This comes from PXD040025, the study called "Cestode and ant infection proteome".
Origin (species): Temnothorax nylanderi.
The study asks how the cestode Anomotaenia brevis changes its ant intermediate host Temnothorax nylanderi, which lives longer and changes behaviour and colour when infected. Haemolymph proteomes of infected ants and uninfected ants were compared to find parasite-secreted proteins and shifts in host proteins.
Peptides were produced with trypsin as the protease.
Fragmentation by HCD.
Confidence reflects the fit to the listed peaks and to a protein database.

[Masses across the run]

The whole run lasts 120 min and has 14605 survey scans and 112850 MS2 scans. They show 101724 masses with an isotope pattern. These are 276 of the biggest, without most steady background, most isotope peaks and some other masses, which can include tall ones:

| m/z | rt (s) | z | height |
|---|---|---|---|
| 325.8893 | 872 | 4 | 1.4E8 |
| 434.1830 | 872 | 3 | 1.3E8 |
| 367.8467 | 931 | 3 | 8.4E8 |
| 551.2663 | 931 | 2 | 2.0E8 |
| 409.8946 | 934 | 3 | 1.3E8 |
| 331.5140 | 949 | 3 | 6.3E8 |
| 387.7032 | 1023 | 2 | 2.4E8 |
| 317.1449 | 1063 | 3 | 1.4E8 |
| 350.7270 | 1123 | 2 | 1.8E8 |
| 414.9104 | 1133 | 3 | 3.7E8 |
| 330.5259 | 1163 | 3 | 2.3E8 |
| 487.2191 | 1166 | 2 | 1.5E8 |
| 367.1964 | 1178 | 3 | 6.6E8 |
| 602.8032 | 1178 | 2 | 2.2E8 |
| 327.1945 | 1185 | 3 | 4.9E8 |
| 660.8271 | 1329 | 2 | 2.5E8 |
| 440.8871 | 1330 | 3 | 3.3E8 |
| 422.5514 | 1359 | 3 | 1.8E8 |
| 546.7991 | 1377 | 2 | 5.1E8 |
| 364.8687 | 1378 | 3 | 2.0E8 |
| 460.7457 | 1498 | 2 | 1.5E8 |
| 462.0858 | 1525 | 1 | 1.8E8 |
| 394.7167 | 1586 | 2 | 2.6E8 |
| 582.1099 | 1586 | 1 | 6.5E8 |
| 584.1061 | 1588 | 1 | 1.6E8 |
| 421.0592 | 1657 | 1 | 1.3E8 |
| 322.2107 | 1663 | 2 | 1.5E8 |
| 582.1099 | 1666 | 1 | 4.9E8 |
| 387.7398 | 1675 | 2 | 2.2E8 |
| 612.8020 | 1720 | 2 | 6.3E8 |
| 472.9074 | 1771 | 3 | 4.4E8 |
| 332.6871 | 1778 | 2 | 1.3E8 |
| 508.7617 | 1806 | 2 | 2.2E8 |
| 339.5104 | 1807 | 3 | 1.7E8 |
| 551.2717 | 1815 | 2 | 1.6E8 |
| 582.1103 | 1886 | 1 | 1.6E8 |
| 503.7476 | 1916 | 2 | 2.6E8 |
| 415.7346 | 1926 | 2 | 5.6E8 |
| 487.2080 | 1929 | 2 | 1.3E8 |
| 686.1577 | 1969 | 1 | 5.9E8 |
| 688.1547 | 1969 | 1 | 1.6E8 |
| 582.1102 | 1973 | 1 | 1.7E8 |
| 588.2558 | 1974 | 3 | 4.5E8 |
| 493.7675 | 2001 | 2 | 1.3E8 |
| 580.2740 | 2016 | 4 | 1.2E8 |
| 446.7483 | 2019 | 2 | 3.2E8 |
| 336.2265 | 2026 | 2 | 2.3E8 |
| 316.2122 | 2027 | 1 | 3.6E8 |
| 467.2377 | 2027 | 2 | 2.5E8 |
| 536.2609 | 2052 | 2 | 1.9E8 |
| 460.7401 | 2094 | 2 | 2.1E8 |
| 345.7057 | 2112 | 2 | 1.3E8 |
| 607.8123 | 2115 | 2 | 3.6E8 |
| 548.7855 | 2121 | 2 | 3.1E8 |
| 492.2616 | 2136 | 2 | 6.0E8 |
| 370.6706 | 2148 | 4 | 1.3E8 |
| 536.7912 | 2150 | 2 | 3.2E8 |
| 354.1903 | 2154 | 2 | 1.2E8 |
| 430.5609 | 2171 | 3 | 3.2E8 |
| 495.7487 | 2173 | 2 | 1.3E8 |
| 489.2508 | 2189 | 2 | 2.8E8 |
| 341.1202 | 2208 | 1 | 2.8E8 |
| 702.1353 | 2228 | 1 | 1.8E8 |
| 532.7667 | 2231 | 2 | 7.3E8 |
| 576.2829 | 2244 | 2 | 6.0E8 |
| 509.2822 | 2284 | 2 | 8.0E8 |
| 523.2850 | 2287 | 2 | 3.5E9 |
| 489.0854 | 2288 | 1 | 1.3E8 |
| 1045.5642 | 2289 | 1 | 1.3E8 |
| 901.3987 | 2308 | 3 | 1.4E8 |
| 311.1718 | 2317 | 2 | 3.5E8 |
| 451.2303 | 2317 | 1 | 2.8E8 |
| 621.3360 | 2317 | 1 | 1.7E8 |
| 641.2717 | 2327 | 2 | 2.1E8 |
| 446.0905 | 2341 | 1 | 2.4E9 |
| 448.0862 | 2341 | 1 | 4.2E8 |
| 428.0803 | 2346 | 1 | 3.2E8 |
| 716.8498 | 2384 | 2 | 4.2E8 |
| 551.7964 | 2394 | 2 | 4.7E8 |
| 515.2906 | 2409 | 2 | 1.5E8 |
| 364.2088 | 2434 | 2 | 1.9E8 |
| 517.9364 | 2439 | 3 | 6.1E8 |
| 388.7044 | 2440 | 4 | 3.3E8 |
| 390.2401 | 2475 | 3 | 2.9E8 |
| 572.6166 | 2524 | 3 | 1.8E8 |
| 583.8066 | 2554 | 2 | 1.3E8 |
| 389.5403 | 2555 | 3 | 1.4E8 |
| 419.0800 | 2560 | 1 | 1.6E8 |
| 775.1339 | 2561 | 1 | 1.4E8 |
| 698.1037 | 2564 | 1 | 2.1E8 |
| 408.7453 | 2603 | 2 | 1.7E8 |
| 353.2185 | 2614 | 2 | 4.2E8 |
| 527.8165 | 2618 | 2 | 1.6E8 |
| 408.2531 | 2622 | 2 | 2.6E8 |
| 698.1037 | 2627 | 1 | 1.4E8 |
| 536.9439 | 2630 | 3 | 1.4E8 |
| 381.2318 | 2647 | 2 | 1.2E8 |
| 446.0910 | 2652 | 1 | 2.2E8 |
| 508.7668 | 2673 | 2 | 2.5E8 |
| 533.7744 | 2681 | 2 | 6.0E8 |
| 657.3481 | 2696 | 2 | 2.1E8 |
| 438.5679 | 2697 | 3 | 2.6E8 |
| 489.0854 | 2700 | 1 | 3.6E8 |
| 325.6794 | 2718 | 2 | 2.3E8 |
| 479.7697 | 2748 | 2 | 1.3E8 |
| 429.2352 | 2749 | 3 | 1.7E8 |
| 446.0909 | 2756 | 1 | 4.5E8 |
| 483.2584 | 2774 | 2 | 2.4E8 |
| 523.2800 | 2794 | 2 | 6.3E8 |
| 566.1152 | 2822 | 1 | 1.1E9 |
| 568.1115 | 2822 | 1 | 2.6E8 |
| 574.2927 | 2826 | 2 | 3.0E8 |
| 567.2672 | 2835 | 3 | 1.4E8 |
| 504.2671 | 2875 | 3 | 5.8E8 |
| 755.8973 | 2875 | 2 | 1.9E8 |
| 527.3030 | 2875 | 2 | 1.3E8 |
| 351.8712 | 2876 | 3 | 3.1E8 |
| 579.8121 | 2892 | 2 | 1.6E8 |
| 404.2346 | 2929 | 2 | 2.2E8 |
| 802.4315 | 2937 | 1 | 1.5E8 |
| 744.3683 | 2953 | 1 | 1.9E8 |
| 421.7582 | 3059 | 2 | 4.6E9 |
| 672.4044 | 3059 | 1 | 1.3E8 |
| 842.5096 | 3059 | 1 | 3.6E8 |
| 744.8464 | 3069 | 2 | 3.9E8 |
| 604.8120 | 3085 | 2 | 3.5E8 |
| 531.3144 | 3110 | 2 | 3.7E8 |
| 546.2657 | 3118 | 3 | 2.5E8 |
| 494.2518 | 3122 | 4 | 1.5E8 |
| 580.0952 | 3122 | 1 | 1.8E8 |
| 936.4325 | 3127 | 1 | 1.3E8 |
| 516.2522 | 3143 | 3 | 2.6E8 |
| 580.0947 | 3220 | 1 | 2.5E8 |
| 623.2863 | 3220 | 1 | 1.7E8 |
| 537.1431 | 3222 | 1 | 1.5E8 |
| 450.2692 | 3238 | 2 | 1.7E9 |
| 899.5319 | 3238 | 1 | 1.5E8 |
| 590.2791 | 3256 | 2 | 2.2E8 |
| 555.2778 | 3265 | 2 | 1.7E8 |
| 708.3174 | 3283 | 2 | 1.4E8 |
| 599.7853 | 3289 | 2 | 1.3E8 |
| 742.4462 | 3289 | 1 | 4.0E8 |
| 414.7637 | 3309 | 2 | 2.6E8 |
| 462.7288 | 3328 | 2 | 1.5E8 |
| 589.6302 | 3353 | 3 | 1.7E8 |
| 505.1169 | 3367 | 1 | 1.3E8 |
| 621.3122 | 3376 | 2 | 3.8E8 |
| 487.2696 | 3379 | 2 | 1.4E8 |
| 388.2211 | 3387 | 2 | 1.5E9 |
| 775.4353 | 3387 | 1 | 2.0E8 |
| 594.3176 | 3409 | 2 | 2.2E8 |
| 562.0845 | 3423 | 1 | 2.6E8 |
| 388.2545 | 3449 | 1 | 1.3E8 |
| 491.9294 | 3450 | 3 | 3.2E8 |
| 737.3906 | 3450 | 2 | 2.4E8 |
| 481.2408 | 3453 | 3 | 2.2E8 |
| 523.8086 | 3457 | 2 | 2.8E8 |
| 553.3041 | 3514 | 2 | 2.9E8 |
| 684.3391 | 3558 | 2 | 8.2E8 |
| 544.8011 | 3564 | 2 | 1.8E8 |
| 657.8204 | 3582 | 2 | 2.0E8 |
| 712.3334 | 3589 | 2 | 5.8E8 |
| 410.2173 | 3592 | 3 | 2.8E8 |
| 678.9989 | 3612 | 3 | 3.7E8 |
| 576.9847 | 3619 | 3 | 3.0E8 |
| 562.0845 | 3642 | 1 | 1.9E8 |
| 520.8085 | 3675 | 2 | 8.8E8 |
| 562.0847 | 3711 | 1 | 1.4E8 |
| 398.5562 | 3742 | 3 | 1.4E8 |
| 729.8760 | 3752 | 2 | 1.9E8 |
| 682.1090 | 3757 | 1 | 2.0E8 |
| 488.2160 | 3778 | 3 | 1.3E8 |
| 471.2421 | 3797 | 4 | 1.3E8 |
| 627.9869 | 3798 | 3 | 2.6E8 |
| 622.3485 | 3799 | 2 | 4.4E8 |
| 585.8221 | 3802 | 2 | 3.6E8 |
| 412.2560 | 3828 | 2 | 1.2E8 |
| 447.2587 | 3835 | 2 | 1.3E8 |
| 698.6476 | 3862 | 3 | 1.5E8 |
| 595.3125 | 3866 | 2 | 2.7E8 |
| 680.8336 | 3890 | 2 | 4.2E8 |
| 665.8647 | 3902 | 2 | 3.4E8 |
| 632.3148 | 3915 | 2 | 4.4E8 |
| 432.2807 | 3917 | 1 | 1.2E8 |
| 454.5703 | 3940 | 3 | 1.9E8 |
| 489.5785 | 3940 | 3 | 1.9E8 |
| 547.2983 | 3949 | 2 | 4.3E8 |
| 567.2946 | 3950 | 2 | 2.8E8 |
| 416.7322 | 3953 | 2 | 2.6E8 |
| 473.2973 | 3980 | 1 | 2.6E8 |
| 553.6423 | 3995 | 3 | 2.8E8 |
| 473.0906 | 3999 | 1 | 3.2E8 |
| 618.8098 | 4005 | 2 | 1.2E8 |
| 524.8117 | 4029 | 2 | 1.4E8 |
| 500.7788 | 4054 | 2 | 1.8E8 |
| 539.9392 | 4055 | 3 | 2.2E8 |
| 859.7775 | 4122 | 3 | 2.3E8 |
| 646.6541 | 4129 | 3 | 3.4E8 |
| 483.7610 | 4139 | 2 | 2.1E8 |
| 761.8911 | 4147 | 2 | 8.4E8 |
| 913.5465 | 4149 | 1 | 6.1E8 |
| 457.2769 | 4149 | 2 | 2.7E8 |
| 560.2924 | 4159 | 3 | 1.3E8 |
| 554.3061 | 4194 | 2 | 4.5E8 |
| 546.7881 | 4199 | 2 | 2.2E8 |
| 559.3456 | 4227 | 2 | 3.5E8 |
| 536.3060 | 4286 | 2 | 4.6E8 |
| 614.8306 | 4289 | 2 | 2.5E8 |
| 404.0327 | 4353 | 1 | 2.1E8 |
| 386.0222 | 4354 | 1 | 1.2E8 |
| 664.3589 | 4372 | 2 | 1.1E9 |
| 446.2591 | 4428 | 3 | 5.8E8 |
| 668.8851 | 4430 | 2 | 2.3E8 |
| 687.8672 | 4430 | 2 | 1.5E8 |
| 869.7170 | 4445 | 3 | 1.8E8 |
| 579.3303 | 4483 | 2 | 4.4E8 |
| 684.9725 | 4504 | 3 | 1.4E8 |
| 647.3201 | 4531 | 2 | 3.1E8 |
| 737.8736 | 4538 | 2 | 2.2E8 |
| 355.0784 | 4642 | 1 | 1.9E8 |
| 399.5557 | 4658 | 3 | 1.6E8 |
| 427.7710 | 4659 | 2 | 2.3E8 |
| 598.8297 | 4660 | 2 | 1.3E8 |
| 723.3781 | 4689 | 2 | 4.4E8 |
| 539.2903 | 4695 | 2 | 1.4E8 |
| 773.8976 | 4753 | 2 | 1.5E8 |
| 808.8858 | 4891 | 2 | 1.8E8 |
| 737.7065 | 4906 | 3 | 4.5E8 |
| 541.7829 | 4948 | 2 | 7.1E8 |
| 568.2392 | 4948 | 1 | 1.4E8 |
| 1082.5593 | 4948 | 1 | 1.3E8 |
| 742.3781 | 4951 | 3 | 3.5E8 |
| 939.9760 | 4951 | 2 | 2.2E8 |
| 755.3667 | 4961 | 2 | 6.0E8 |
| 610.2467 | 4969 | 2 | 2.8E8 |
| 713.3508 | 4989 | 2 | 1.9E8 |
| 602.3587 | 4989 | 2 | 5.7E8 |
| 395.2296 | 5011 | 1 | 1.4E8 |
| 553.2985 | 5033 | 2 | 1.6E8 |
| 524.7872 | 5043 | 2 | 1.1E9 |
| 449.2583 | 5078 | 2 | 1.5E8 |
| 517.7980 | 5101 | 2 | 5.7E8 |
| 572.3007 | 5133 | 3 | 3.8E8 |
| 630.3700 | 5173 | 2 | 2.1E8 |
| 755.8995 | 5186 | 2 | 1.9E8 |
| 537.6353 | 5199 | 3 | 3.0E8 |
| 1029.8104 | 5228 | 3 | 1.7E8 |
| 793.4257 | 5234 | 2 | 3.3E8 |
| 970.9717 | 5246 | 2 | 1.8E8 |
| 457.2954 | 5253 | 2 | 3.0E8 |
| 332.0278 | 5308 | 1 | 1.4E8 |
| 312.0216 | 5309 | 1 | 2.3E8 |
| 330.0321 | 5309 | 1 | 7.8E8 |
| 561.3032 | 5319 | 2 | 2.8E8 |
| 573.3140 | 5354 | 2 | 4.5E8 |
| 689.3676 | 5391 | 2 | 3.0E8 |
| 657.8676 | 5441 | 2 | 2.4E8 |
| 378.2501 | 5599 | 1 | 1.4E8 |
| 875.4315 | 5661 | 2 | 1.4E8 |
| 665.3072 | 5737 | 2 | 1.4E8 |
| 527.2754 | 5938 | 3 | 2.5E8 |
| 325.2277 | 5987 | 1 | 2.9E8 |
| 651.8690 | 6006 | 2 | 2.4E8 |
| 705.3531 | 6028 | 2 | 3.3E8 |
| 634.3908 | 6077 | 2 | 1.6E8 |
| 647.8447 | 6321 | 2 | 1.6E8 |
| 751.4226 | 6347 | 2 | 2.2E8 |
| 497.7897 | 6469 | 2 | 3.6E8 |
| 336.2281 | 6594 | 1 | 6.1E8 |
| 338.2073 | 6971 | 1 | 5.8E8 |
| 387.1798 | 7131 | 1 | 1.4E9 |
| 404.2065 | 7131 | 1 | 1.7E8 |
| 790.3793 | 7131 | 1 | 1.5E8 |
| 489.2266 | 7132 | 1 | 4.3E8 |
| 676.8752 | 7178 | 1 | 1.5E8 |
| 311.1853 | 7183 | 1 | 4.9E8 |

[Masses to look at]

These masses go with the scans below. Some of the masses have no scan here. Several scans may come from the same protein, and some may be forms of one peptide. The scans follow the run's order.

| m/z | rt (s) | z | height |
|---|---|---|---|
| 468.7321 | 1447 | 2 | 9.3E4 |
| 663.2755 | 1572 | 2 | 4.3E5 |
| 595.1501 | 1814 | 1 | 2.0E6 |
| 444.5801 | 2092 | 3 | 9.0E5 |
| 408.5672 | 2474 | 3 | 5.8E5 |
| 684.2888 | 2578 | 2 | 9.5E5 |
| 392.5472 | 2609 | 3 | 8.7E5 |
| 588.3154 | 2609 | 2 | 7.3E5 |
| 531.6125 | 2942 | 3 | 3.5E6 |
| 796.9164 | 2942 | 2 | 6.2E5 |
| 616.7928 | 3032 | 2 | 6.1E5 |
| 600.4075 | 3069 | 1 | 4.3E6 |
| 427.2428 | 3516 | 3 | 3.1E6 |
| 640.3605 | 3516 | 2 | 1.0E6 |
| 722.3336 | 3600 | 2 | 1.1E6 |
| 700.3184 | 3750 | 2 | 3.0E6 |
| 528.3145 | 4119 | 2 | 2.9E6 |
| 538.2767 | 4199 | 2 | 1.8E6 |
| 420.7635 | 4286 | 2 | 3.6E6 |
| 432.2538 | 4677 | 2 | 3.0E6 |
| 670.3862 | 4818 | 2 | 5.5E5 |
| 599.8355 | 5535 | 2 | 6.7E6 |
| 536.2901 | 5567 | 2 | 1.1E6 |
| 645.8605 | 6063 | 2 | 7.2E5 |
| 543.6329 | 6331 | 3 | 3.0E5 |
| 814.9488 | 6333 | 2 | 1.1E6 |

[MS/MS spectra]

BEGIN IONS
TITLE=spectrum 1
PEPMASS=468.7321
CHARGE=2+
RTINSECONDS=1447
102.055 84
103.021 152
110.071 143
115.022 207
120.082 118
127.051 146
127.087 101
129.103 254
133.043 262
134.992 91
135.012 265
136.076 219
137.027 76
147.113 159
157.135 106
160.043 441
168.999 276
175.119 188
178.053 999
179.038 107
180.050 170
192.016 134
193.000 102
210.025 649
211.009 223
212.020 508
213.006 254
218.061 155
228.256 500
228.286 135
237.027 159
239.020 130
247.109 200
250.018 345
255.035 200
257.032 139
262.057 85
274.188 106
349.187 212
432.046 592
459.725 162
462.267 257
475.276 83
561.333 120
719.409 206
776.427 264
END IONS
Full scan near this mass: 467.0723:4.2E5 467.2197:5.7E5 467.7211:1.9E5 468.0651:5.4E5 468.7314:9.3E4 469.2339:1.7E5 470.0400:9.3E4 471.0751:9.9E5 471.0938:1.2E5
Call: C(+57.02)GGTVISSR
How sure: 99%
Matched peaks:
133.043 a1
175.119 y1
218.061 b2
349.187 y3
459.725 precursor-H2O++
462.267 y4
561.333 y5
719.409 y7
776.427 y8

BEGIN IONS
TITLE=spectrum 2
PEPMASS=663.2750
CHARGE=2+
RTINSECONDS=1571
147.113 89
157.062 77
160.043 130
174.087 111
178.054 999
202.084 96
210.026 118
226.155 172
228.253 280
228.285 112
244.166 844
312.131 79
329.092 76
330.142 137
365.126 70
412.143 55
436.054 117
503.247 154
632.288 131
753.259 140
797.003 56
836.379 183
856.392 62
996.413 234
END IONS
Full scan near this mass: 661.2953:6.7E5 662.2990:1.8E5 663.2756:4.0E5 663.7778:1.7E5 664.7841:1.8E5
Call: NSQC(+57.02)GFEGSDPK
How sure: 99%
Matched peaks:
147.113 y1
174.087 a2
202.084 b2
226.155 y2-H2O
244.166 y2
312.131 b3-H2O
330.142 b3
503.247 y5
632.288 y6
836.379 y8
996.413 y9

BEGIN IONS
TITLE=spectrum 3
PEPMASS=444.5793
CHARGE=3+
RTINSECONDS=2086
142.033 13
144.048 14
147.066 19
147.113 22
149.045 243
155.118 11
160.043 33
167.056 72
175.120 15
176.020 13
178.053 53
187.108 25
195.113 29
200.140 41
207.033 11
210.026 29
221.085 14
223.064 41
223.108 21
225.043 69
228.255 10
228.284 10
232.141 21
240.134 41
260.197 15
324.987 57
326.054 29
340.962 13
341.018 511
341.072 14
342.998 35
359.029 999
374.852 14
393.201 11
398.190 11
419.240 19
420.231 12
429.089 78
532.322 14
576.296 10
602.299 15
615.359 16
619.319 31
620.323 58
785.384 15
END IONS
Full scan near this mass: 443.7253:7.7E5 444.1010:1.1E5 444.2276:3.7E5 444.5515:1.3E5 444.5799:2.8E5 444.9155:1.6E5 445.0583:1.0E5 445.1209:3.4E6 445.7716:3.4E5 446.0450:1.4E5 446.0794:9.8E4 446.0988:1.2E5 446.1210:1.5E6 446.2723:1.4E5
Call: RYVLTAAHC(+57.02)IK
How sure: 90%
Matched peaks:
147.113 y1
260.197 y2
419.240 b3
420.231 y3
532.322 b4
615.359 b5-H2O

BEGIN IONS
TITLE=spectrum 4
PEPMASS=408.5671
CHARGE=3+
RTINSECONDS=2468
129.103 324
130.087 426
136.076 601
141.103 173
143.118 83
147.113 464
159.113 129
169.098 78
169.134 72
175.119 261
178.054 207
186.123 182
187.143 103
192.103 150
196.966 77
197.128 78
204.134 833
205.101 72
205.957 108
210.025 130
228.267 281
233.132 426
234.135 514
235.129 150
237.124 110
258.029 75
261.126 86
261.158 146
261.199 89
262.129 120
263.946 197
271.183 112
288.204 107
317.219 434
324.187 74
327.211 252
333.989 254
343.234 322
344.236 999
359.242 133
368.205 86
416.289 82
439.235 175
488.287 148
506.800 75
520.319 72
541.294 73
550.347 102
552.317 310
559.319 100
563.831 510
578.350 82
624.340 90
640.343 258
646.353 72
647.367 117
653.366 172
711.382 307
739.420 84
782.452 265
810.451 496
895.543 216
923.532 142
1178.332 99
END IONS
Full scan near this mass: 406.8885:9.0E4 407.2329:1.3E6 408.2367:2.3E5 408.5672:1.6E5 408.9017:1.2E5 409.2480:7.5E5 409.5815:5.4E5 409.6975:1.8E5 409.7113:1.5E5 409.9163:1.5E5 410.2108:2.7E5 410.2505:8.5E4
Call: (+57.02)-GPRPLSAEALR
How sure: 35%
Matched peaks:
175.119 y1
233.132 b4++
288.204 y2
324.187 b6-H2O++
359.242 y3
368.205 b3
488.287 y4
506.800 y9++
559.319 y5
646.353 y6
647.367 b6-H2O

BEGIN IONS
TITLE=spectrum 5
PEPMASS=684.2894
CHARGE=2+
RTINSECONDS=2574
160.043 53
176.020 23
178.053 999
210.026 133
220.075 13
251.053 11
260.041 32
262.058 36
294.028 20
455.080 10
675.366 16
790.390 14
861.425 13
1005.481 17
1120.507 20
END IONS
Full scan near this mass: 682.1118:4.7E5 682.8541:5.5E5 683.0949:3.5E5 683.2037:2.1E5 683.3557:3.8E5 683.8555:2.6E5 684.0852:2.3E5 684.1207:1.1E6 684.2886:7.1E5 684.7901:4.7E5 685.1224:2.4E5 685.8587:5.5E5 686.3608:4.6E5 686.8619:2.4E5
Call: C(+57.02)SDGSADC(+57.02)INIR
How sure: 90%
Matched peaks:
220.075 a2
675.366 y5
790.390 y6
861.425 y7
1005.481 y9
1120.507 y10

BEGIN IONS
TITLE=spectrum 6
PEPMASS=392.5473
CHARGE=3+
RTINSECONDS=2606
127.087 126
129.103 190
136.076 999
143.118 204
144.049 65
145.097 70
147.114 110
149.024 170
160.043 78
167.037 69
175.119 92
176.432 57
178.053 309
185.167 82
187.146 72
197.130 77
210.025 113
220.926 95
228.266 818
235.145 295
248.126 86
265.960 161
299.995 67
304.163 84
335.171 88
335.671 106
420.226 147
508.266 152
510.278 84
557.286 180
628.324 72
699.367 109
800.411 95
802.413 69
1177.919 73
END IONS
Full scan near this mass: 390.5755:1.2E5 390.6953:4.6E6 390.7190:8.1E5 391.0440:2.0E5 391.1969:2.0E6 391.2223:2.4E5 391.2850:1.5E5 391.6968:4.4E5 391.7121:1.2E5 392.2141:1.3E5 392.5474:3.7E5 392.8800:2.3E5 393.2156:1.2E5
Call: YVLTAAHC(+57.02)IK
How sure: 99%
Matched peaks:
129.103 y1-H2O
136.076 Y immonium
147.114 y1
235.145 a2
420.226 y3
557.286 y4
628.324 y5
699.367 y6
800.411 y7

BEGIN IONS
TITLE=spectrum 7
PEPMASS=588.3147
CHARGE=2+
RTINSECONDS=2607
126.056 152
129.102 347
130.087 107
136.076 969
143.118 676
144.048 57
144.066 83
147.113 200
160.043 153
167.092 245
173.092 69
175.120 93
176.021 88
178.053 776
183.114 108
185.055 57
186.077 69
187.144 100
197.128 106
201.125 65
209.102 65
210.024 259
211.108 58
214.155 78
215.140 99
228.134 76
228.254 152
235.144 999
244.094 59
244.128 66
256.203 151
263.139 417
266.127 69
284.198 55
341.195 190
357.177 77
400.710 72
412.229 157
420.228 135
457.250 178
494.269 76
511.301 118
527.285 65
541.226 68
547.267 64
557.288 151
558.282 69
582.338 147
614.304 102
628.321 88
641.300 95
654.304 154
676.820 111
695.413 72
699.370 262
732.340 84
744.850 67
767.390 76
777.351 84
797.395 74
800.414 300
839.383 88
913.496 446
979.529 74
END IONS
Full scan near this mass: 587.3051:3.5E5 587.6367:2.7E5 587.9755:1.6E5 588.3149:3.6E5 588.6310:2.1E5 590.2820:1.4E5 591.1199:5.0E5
The same neutral mass as scan 6, at another charge and at about the same time. Shared peaks include scan 6's y1, y3, y4, y5, y6 and y7.
Call: YVLTAAHC(+57.02)IK
How sure: 99%
Matched peaks:
129.102 y1-H2O
130.087 y1-NH3
136.076 Y immonium
147.113 y1
235.144 a2
244.128 int. TAA
263.139 b2
400.710 y7++
420.228 y3
457.250 y8++
557.288 y4
628.321 y5
699.370 y6
800.414 y7
913.496 y8

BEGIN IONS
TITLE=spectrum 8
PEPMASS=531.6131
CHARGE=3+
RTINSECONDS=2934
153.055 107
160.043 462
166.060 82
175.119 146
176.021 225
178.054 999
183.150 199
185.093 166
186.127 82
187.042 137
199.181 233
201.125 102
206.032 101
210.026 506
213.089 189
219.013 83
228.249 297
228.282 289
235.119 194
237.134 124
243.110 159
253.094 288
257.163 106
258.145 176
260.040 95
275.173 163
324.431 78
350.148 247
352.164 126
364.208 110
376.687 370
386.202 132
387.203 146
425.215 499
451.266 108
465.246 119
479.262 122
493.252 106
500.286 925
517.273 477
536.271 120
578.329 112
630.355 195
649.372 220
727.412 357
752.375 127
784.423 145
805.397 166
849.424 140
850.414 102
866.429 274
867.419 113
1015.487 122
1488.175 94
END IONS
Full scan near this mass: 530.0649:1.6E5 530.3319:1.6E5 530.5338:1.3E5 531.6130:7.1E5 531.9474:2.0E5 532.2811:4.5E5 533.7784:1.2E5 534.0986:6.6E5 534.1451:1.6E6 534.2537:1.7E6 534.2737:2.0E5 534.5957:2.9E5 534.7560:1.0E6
Call: LLDHVAC(+57.02)GPINQQK
How sure: 99%
Matched peaks:
199.181 a2
257.163 y2-H2O
258.145 y2-NH3
275.173 y2
352.164 int. DHV
364.208 y6++
386.202 y3-NH3
451.266 a4
465.246 int. LDHV
479.262 b4
517.273 y4
578.329 b5
630.355 y5
649.372 b6
727.412 y6
784.423 y7
866.429 b8
1015.487 y9

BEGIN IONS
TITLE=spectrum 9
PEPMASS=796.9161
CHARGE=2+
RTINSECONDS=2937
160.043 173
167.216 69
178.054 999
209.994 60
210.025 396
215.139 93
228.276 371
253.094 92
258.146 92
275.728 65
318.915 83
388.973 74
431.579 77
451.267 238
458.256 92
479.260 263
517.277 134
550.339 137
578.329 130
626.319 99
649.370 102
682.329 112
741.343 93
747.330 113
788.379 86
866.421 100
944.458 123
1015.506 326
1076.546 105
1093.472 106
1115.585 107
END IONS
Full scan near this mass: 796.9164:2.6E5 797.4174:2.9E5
Same neutral mass as scan 8, in a different charge state and at about the same time. The peaks in common include scan 8's b4, b5, b6, b8, y4 and y9.
Call: LLDHVAC(+57.02)GPINQQK
How sure: 90%
Matched peaks:
258.146 y2-NH3
451.267 a4
479.260 b4
517.277 y4
550.339 a5
578.329 b5
626.319 y11++
649.370 b6
866.421 b8
944.458 y8
1015.506 y9
1076.546 b10

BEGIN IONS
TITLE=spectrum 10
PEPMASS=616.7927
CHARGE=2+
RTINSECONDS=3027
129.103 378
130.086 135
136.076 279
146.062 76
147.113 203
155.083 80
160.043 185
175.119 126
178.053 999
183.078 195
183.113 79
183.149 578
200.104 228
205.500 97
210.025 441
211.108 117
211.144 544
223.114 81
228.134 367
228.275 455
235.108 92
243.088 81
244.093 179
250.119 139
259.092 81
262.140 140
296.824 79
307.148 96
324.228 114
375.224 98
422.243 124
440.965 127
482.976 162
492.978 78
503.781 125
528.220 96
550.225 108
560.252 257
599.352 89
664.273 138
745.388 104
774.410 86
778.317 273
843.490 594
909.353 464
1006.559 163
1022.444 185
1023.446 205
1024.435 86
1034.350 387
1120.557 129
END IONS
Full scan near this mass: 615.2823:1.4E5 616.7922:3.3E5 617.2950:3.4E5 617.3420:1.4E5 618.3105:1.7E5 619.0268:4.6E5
Call: LPLMNNDQC(+57.02)K
How sure: 99%
Matched peaks:
129.103 y1-H2O
130.086 y1-NH3
147.113 y1
183.149 a2
211.144 b2
307.148 y2
324.228 b3
550.225 y4
560.252 y9++
664.273 y5
778.317 y6
909.353 y7
1022.444 y8
1023.446 y8 isotope

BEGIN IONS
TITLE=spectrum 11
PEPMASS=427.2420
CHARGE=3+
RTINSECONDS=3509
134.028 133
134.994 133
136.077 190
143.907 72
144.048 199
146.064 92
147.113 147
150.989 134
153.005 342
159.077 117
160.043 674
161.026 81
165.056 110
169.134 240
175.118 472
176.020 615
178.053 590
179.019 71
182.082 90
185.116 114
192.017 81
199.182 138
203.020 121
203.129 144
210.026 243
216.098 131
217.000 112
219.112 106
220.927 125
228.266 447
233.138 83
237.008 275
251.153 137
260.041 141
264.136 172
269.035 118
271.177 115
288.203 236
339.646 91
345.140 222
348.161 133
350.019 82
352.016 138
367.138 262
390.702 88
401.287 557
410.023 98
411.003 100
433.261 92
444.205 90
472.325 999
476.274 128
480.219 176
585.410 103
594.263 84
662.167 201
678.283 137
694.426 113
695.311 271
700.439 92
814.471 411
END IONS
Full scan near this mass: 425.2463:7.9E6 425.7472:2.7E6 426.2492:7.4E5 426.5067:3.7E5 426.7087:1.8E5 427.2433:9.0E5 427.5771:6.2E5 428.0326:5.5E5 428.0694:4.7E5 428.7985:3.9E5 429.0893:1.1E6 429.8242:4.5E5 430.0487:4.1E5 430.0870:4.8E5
Call: TNLHNDIALIR
How sure: 99%
Matched peaks:
175.118 y1
216.098 b2
271.177 y2-NH3
288.203 y2
339.646 b6-NH3++
348.161 b6++
367.138 int. HND
401.287 y3
472.325 y4
476.274 y8++
480.219 int. LHND
585.410 y5
678.283 b6-NH3
695.311 b6
700.439 y6
814.471 y7

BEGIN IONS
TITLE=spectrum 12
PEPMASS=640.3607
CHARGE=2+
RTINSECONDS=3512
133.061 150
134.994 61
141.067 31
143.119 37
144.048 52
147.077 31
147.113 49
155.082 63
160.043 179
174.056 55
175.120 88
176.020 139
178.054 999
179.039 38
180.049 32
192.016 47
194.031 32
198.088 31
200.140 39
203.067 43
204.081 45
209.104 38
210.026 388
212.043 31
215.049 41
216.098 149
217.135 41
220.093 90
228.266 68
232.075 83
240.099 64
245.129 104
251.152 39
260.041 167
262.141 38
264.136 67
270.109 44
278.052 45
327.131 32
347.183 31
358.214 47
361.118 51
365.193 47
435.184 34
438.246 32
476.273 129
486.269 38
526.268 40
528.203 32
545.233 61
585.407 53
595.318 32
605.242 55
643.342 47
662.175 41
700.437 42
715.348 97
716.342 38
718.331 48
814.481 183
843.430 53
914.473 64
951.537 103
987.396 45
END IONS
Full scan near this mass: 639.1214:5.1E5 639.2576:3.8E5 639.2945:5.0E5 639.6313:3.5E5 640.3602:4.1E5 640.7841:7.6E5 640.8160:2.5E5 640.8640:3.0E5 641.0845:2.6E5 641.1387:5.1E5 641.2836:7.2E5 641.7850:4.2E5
The same neutral mass as scan 11, in a different charge state and at about the same time. Recurring here: scan 11's b2, y1, y5, y6, y7 and y8++.
Call: TNLHNDIALIR
How sure: 90%
Matched peaks:
175.120 y1
198.088 b2-H2O
216.098 b2
476.273 y8++
585.407 y5
700.437 y6
814.481 y7
951.537 y8

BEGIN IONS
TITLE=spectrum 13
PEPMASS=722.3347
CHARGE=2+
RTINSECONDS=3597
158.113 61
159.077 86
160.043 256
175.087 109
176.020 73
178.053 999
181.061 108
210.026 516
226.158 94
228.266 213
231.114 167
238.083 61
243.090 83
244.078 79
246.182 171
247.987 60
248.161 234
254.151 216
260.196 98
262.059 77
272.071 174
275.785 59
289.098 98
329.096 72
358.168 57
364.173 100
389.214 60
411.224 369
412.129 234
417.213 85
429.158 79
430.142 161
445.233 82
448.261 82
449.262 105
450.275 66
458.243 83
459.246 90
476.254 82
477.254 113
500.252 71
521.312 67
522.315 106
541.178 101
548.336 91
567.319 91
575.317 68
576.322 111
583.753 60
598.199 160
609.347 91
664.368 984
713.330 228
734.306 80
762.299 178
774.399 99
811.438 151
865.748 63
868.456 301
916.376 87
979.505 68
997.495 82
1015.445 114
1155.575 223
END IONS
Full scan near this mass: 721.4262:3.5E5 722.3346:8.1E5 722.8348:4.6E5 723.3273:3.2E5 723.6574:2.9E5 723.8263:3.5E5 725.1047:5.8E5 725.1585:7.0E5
Call: QC(+57.02)GTEGFPGVYTK
How sure: 99%
Matched peaks:
248.161 y2
254.151 int. PGV
272.071 b2-NH3
289.098 b2
329.096 b3-NH3
411.224 y3
417.213 int. PGVY
429.158 b4-H2O
430.142 b4-NH3
567.319 y5
664.368 y6
713.330 precursor-H2O++
762.299 b7-H2O
811.438 y7
868.456 y8
916.376 b9-H2O
979.505 y9-H2O
997.495 y9
1015.445 b10-H2O
1155.575 y11

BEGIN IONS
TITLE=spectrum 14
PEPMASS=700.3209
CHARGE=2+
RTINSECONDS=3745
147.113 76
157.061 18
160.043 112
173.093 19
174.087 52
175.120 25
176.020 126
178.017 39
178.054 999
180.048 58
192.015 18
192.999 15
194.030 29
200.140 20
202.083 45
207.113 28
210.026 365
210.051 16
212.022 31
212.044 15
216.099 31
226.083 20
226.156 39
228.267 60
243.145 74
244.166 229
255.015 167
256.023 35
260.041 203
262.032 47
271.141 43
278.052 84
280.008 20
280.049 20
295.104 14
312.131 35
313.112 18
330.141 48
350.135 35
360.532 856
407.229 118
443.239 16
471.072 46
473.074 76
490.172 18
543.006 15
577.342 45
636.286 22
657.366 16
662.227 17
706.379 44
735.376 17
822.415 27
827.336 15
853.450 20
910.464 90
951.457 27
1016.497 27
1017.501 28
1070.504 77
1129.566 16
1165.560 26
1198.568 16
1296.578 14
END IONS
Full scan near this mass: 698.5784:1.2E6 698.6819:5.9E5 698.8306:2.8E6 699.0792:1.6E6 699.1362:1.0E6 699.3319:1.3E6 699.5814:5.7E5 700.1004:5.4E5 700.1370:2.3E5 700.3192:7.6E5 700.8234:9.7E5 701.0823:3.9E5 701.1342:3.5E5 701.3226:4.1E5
Call: NSQC(+57.02)GFEGIYPK
How sure: 99%
Matched peaks:
147.113 y1
174.087 a2
202.083 b2
226.156 y2-H2O
244.166 y2
312.131 b3-H2O
313.112 b3-NH3
330.141 b3
407.229 y3
490.172 b4
577.342 y5
706.379 y6
853.450 y7
910.464 y8
1070.504 y9
1198.568 y10

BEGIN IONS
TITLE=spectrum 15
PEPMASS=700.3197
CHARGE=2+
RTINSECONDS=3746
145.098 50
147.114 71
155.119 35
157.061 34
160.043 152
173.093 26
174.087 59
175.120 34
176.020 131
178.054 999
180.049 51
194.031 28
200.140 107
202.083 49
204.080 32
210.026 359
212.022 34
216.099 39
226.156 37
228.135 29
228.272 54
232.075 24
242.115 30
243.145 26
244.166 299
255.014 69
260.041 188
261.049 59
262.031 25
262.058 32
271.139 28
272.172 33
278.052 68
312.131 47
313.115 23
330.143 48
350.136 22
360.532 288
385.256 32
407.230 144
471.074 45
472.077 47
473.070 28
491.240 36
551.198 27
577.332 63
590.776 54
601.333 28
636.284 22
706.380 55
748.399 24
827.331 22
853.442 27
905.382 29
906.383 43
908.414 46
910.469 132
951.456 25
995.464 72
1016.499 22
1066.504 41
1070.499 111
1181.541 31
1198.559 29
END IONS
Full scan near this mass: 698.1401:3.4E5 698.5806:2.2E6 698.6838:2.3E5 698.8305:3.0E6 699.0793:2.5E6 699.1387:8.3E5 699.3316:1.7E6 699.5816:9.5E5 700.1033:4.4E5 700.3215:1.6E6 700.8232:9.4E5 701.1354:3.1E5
Same precursor as scan 14 and at about the same time. Shared peaks include that scan's y2, y3, y5, y6, y7, y8, y9 and y10.
Call: NSQC(+57.02)GFEGIYPK
How sure: 99%
Matched peaks:
147.114 y1
174.087 a2
202.083 b2
226.156 y2-H2O
244.166 y2
312.131 b3-H2O
313.115 b3-NH3
330.143 b3
407.230 y3
577.332 y5
590.776 y10-H2O++
706.380 y6
853.442 y7
910.469 y8
1070.499 y9
1181.541 y10-NH3
1198.559 y10

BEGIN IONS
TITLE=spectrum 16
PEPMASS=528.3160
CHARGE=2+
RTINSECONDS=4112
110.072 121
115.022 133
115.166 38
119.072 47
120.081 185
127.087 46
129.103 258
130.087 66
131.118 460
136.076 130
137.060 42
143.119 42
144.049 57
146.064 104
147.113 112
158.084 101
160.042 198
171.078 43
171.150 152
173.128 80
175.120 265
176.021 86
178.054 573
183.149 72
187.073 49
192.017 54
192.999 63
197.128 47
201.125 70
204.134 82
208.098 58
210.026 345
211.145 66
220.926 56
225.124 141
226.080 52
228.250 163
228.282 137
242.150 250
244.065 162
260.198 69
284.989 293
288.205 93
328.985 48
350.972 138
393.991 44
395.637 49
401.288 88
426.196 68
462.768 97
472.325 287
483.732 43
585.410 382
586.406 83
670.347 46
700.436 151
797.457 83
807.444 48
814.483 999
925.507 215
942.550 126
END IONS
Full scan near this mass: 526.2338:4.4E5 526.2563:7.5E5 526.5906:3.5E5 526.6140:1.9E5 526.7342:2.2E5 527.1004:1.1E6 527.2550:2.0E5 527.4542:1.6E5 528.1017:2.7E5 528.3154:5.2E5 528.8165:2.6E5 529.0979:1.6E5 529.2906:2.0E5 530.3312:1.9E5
Call: LQNDIALIR
How sure: 99%
Matched peaks:
175.120 y1
225.124 b2-NH3
242.150 b2
288.205 y2
401.288 y3
462.768 y8-H2O++
472.325 y4
585.410 y5
700.436 y6
797.457 y7-NH3
814.483 y7
925.507 y8-NH3

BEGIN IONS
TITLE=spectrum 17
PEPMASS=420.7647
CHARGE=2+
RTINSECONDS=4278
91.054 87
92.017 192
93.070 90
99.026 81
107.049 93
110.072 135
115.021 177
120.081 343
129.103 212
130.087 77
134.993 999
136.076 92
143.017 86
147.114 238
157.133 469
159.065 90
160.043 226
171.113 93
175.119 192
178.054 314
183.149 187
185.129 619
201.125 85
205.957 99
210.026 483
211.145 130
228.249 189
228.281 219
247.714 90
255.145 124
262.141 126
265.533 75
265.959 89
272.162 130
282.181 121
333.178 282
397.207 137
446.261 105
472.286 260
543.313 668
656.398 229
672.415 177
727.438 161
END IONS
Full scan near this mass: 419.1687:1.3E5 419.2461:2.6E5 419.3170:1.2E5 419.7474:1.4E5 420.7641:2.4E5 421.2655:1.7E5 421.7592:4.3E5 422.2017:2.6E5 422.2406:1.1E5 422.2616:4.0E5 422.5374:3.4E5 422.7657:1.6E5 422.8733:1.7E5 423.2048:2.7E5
Call: LALPLADK
How sure: 99%
Matched peaks:
129.103 y1-H2O
130.087 y1-NH3
147.114 y1
157.133 a2
185.129 b2
262.141 y2
272.162 y5++
282.181 int. ALP
333.178 y3
397.207 int. PLAD
446.261 y4
543.313 y5
656.398 y6
727.438 y7

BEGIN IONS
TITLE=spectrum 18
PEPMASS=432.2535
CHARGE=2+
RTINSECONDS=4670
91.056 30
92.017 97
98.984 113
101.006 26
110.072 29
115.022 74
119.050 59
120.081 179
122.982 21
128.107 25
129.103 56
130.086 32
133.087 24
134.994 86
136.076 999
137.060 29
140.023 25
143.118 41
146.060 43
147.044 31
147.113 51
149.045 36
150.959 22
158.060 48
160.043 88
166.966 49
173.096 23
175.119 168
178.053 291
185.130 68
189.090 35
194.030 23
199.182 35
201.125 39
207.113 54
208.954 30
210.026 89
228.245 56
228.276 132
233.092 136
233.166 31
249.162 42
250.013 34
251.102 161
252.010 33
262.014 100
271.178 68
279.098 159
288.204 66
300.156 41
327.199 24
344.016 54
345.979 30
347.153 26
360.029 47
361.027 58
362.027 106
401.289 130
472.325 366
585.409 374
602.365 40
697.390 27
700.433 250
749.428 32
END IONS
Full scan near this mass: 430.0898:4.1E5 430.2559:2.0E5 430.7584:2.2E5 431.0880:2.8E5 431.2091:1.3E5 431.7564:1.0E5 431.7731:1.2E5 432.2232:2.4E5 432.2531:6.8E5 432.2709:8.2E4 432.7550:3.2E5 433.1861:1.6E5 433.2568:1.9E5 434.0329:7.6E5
Call: YDIALLR
How sure: 99%
Matched peaks:
136.076 Y immonium
175.119 y1
185.130 int. IA
251.102 a2
271.178 y2-NH3
279.098 b2
288.204 y2
300.156 int. DIA
401.289 y3
472.325 y4
585.409 y5
700.433 y6

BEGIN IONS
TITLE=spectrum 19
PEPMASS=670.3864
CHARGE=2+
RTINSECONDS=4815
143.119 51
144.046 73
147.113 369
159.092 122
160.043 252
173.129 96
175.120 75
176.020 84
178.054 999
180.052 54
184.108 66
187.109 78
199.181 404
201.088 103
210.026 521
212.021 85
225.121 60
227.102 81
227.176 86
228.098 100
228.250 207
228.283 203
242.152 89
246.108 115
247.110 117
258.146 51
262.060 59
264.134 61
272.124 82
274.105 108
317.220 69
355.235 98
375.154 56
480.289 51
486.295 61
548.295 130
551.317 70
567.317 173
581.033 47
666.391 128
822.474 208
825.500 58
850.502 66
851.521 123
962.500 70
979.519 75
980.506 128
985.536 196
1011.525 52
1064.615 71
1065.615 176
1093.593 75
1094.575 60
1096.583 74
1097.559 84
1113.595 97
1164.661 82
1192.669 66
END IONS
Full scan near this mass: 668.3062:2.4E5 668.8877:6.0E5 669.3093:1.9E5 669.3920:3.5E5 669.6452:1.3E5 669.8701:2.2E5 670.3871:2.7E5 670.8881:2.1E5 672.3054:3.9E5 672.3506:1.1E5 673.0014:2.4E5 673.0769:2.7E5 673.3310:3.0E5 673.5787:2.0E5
Call: IIQYGVVSYGLK
How sure: 99%
Matched peaks:
147.113 y1
199.181 a2
227.176 b2
317.220 y3
355.235 b3
480.289 y4
548.295 y10-H2O++
567.317 y5
666.391 y6
822.474 y8
985.536 y9
1096.583 y10-NH3
1113.595 y10

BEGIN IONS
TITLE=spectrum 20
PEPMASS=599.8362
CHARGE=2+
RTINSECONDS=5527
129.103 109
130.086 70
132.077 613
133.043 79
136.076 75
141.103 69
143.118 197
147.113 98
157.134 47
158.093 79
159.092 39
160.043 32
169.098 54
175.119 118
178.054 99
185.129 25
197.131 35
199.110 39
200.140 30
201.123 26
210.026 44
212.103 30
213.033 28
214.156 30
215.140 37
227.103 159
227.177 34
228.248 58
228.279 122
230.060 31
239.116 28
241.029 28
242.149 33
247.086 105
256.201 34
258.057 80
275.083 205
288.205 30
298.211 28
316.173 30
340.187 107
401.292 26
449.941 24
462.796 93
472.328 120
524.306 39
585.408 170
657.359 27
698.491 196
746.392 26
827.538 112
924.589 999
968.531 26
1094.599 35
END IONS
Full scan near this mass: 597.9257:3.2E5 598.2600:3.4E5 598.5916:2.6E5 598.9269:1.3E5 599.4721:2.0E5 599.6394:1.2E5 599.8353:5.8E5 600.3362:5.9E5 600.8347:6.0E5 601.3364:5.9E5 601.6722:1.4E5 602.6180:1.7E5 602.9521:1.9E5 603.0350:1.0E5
Call: NC(+57.02)PEIIAILR
How sure: 99%
Matched peaks:
133.043 C(cam) immonium
157.134 int. IA-CO
158.093 y1-NH3
175.119 y1
185.129 int. IA
199.110 int. PE-CO
227.103 int. PE
227.177 int. II
247.086 a2
258.057 b2-NH3
275.083 b2
288.205 y2
298.211 int. IIA
340.187 int. PEI
401.292 y3
462.796 y8++
472.328 y4
524.306 int. PEIIA
585.408 y5
698.491 y6
827.538 y7
924.589 y8

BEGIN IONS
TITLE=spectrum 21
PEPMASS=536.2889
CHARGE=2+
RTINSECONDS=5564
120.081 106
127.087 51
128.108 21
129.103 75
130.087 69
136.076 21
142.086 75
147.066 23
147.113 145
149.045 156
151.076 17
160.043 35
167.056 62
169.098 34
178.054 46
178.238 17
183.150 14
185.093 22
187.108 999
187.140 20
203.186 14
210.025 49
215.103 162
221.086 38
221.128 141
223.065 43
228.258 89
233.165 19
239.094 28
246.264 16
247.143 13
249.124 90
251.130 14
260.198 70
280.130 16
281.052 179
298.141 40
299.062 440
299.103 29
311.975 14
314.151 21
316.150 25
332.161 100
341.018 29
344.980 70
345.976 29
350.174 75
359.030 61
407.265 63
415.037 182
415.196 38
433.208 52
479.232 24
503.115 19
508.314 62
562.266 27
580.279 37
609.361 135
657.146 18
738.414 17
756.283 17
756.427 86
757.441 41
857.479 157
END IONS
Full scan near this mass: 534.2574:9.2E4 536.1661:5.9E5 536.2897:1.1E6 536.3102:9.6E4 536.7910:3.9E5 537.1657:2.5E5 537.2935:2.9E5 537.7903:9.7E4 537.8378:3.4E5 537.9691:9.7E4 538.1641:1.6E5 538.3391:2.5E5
Call: DVTFTTFIK
How sure: 99%
Matched peaks:
120.081 F immonium
129.103 y1-H2O
130.087 y1-NH3
147.113 y1
187.108 a2
215.103 b2
221.128 int. TF-CO
249.124 int. TF
260.198 y2
298.141 b3-H2O
316.150 b3
332.161 int. TFT-H2O
350.174 int. TFT
407.265 y3
508.314 y4
609.361 y5
738.414 y6-H2O
756.427 y6
857.479 y7

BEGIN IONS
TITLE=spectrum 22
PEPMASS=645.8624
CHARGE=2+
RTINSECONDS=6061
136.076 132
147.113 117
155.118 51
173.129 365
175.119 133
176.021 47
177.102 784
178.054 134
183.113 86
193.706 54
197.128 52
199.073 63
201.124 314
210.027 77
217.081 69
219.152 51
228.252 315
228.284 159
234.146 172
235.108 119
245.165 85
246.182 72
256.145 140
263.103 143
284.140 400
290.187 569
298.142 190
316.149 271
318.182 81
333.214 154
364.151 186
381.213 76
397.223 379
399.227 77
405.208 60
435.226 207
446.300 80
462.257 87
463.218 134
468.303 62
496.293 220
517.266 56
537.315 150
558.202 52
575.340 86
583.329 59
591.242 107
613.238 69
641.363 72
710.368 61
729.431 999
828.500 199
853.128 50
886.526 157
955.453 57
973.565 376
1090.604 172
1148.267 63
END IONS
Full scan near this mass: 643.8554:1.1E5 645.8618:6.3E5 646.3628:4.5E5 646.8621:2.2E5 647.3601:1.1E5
Call: VTDFVPWIVSK
How sure: 99%
Matched peaks:
147.113 y1
173.129 a2
183.113 b2-H2O
201.124 b2
234.146 y2
298.142 b3-H2O
316.149 b3
333.214 y3
364.151 int. TDF
397.223 int. PWI
435.226 a4
446.300 y4
463.218 b4
496.293 int. VPWI
583.329 int. PWIVS
729.431 y6
828.500 y7
1090.604 y9

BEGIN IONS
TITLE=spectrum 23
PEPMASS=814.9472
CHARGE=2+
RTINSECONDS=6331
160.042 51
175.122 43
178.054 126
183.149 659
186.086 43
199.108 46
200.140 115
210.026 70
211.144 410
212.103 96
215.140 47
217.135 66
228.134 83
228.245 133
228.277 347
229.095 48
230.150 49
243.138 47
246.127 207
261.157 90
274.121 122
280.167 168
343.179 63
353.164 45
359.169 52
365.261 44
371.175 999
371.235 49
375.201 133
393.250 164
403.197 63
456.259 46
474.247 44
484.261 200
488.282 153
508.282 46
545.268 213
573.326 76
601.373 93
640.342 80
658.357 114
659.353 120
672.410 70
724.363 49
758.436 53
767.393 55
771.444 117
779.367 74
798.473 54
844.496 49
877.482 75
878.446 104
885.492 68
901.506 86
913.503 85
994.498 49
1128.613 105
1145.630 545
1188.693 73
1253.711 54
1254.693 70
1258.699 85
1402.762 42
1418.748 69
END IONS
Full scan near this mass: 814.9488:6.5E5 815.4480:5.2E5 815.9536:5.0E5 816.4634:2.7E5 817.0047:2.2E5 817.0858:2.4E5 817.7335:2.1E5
Call: PIC(+57.02)LPFGTAAILNNK
How sure: 99%
Matched peaks:
183.149 a2
200.140 int. LN-CO
211.144 b2
228.134 int. LN
229.095 int. NN
246.127 int. IC(+57.02)-CO
261.157 y2
274.121 int. IC(+57.02)
343.179 a3
353.164 b3-H2O
371.175 b3
375.201 y3
403.197 int. PFGT
484.261 b4
488.282 y4
573.326 y11++
601.373 y5
672.410 y6
767.393 b7-H2O
844.496 y8
901.506 y9
1128.613 y11-NH3
1145.630 y11
1254.693 b12
1258.699 y12
1418.748 y13

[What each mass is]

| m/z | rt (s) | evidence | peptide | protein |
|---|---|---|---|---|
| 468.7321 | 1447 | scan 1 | C(+57.02)GGTVISSR | Serine protease easter (A0A4S2KZF7) |
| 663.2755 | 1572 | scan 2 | NSQC(+57.02)GFEGSDPK | a variant or close relative of Serine protease easter (A0A4S2KZF7) |
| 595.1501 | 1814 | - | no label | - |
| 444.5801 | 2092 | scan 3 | RYVLTAAHC(+57.02)IK | Serine protease easter (A0A4S2KZF7) |
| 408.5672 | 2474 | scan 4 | (+57.02)-GPRPLSAEALR (only a guess) | Serine protease easter (A0A4S2KZF7), if the peptide is right |
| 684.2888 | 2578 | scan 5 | C(+57.02)SDGSADC(+57.02)INIR | Serine protease easter (A0A4S2KZF7) |
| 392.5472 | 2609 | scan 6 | YVLTAAHC(+57.02)IK | Serine protease easter (A0A4S2KZF7) |
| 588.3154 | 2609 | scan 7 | YVLTAAHC(+57.02)IK | Serine protease easter (A0A4S2KZF7) |
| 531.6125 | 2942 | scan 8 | LLDHVAC(+57.02)GPINQQK | Serine protease easter (A0A4S2KZF7) |
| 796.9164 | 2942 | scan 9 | LLDHVAC(+57.02)GPINQQK | Serine protease easter (A0A4S2KZF7) |
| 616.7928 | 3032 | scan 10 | LPLMNNDQC(+57.02)K | Serine protease easter (A0A4S2KZF7) |
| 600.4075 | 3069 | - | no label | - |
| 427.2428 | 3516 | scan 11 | TNLHNDIALIR | a variant or close relative of Serine protease easter (A0A4S2KZF7) |
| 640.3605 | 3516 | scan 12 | TNLHNDIALIR | a variant or close relative of Serine protease easter (A0A4S2KZF7) |
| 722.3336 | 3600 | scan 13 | QC(+57.02)GTEGFPGVYTK | Serine protease easter (A0A4S2KZF7) |
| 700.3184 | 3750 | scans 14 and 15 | NSQC(+57.02)GFEGIYPK | a variant or close relative of Serine protease easter (A0A4S2KZF7) |
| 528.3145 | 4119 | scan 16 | LQNDIALIR | Serine protease easter (A0A4S2KZF7) |
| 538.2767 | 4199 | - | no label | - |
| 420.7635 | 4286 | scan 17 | LALPLADK | Serine protease easter (A0A4S2KZF7) |
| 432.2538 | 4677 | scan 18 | YDIALLR | Serine protease easter (A0A4S2KZF7) |
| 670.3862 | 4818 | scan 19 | IIQYGVVSYGLK | Serine protease easter (A0A4S2KZF7) |
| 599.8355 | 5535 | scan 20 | NC(+57.02)PEIIAILR | Serine protease easter (A0A4S2KZF7) |
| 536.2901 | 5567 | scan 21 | DVTFTTFIK | Serine protease easter (A0A4S2KZF7) |
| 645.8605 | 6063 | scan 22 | VTDFVPWIVSK | a variant or close relative of Serine protease easter (A0A4S2KZF7) |
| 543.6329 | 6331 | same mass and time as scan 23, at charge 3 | PIC(+57.02)LPFGTAAILNNK | a variant or close relative of Serine protease easter (A0A4S2KZF7) |
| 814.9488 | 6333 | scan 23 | PIC(+57.02)LPFGTAAILNNK | a variant or close relative of Serine protease easter (A0A4S2KZF7) |

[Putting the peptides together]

- Scans 1, 2, 3, 5, 6, 7, 8, 9, 10, 11, 12, 13, 14, 15, 16, 17, 18, 19, 20, 21, 22 and 23: 18 peptides of Serine protease easter (DBV15_10015, A0A4S2KZF7, Temnothorax longispinosus) or of its close relatives. Scan 4 may belong here too.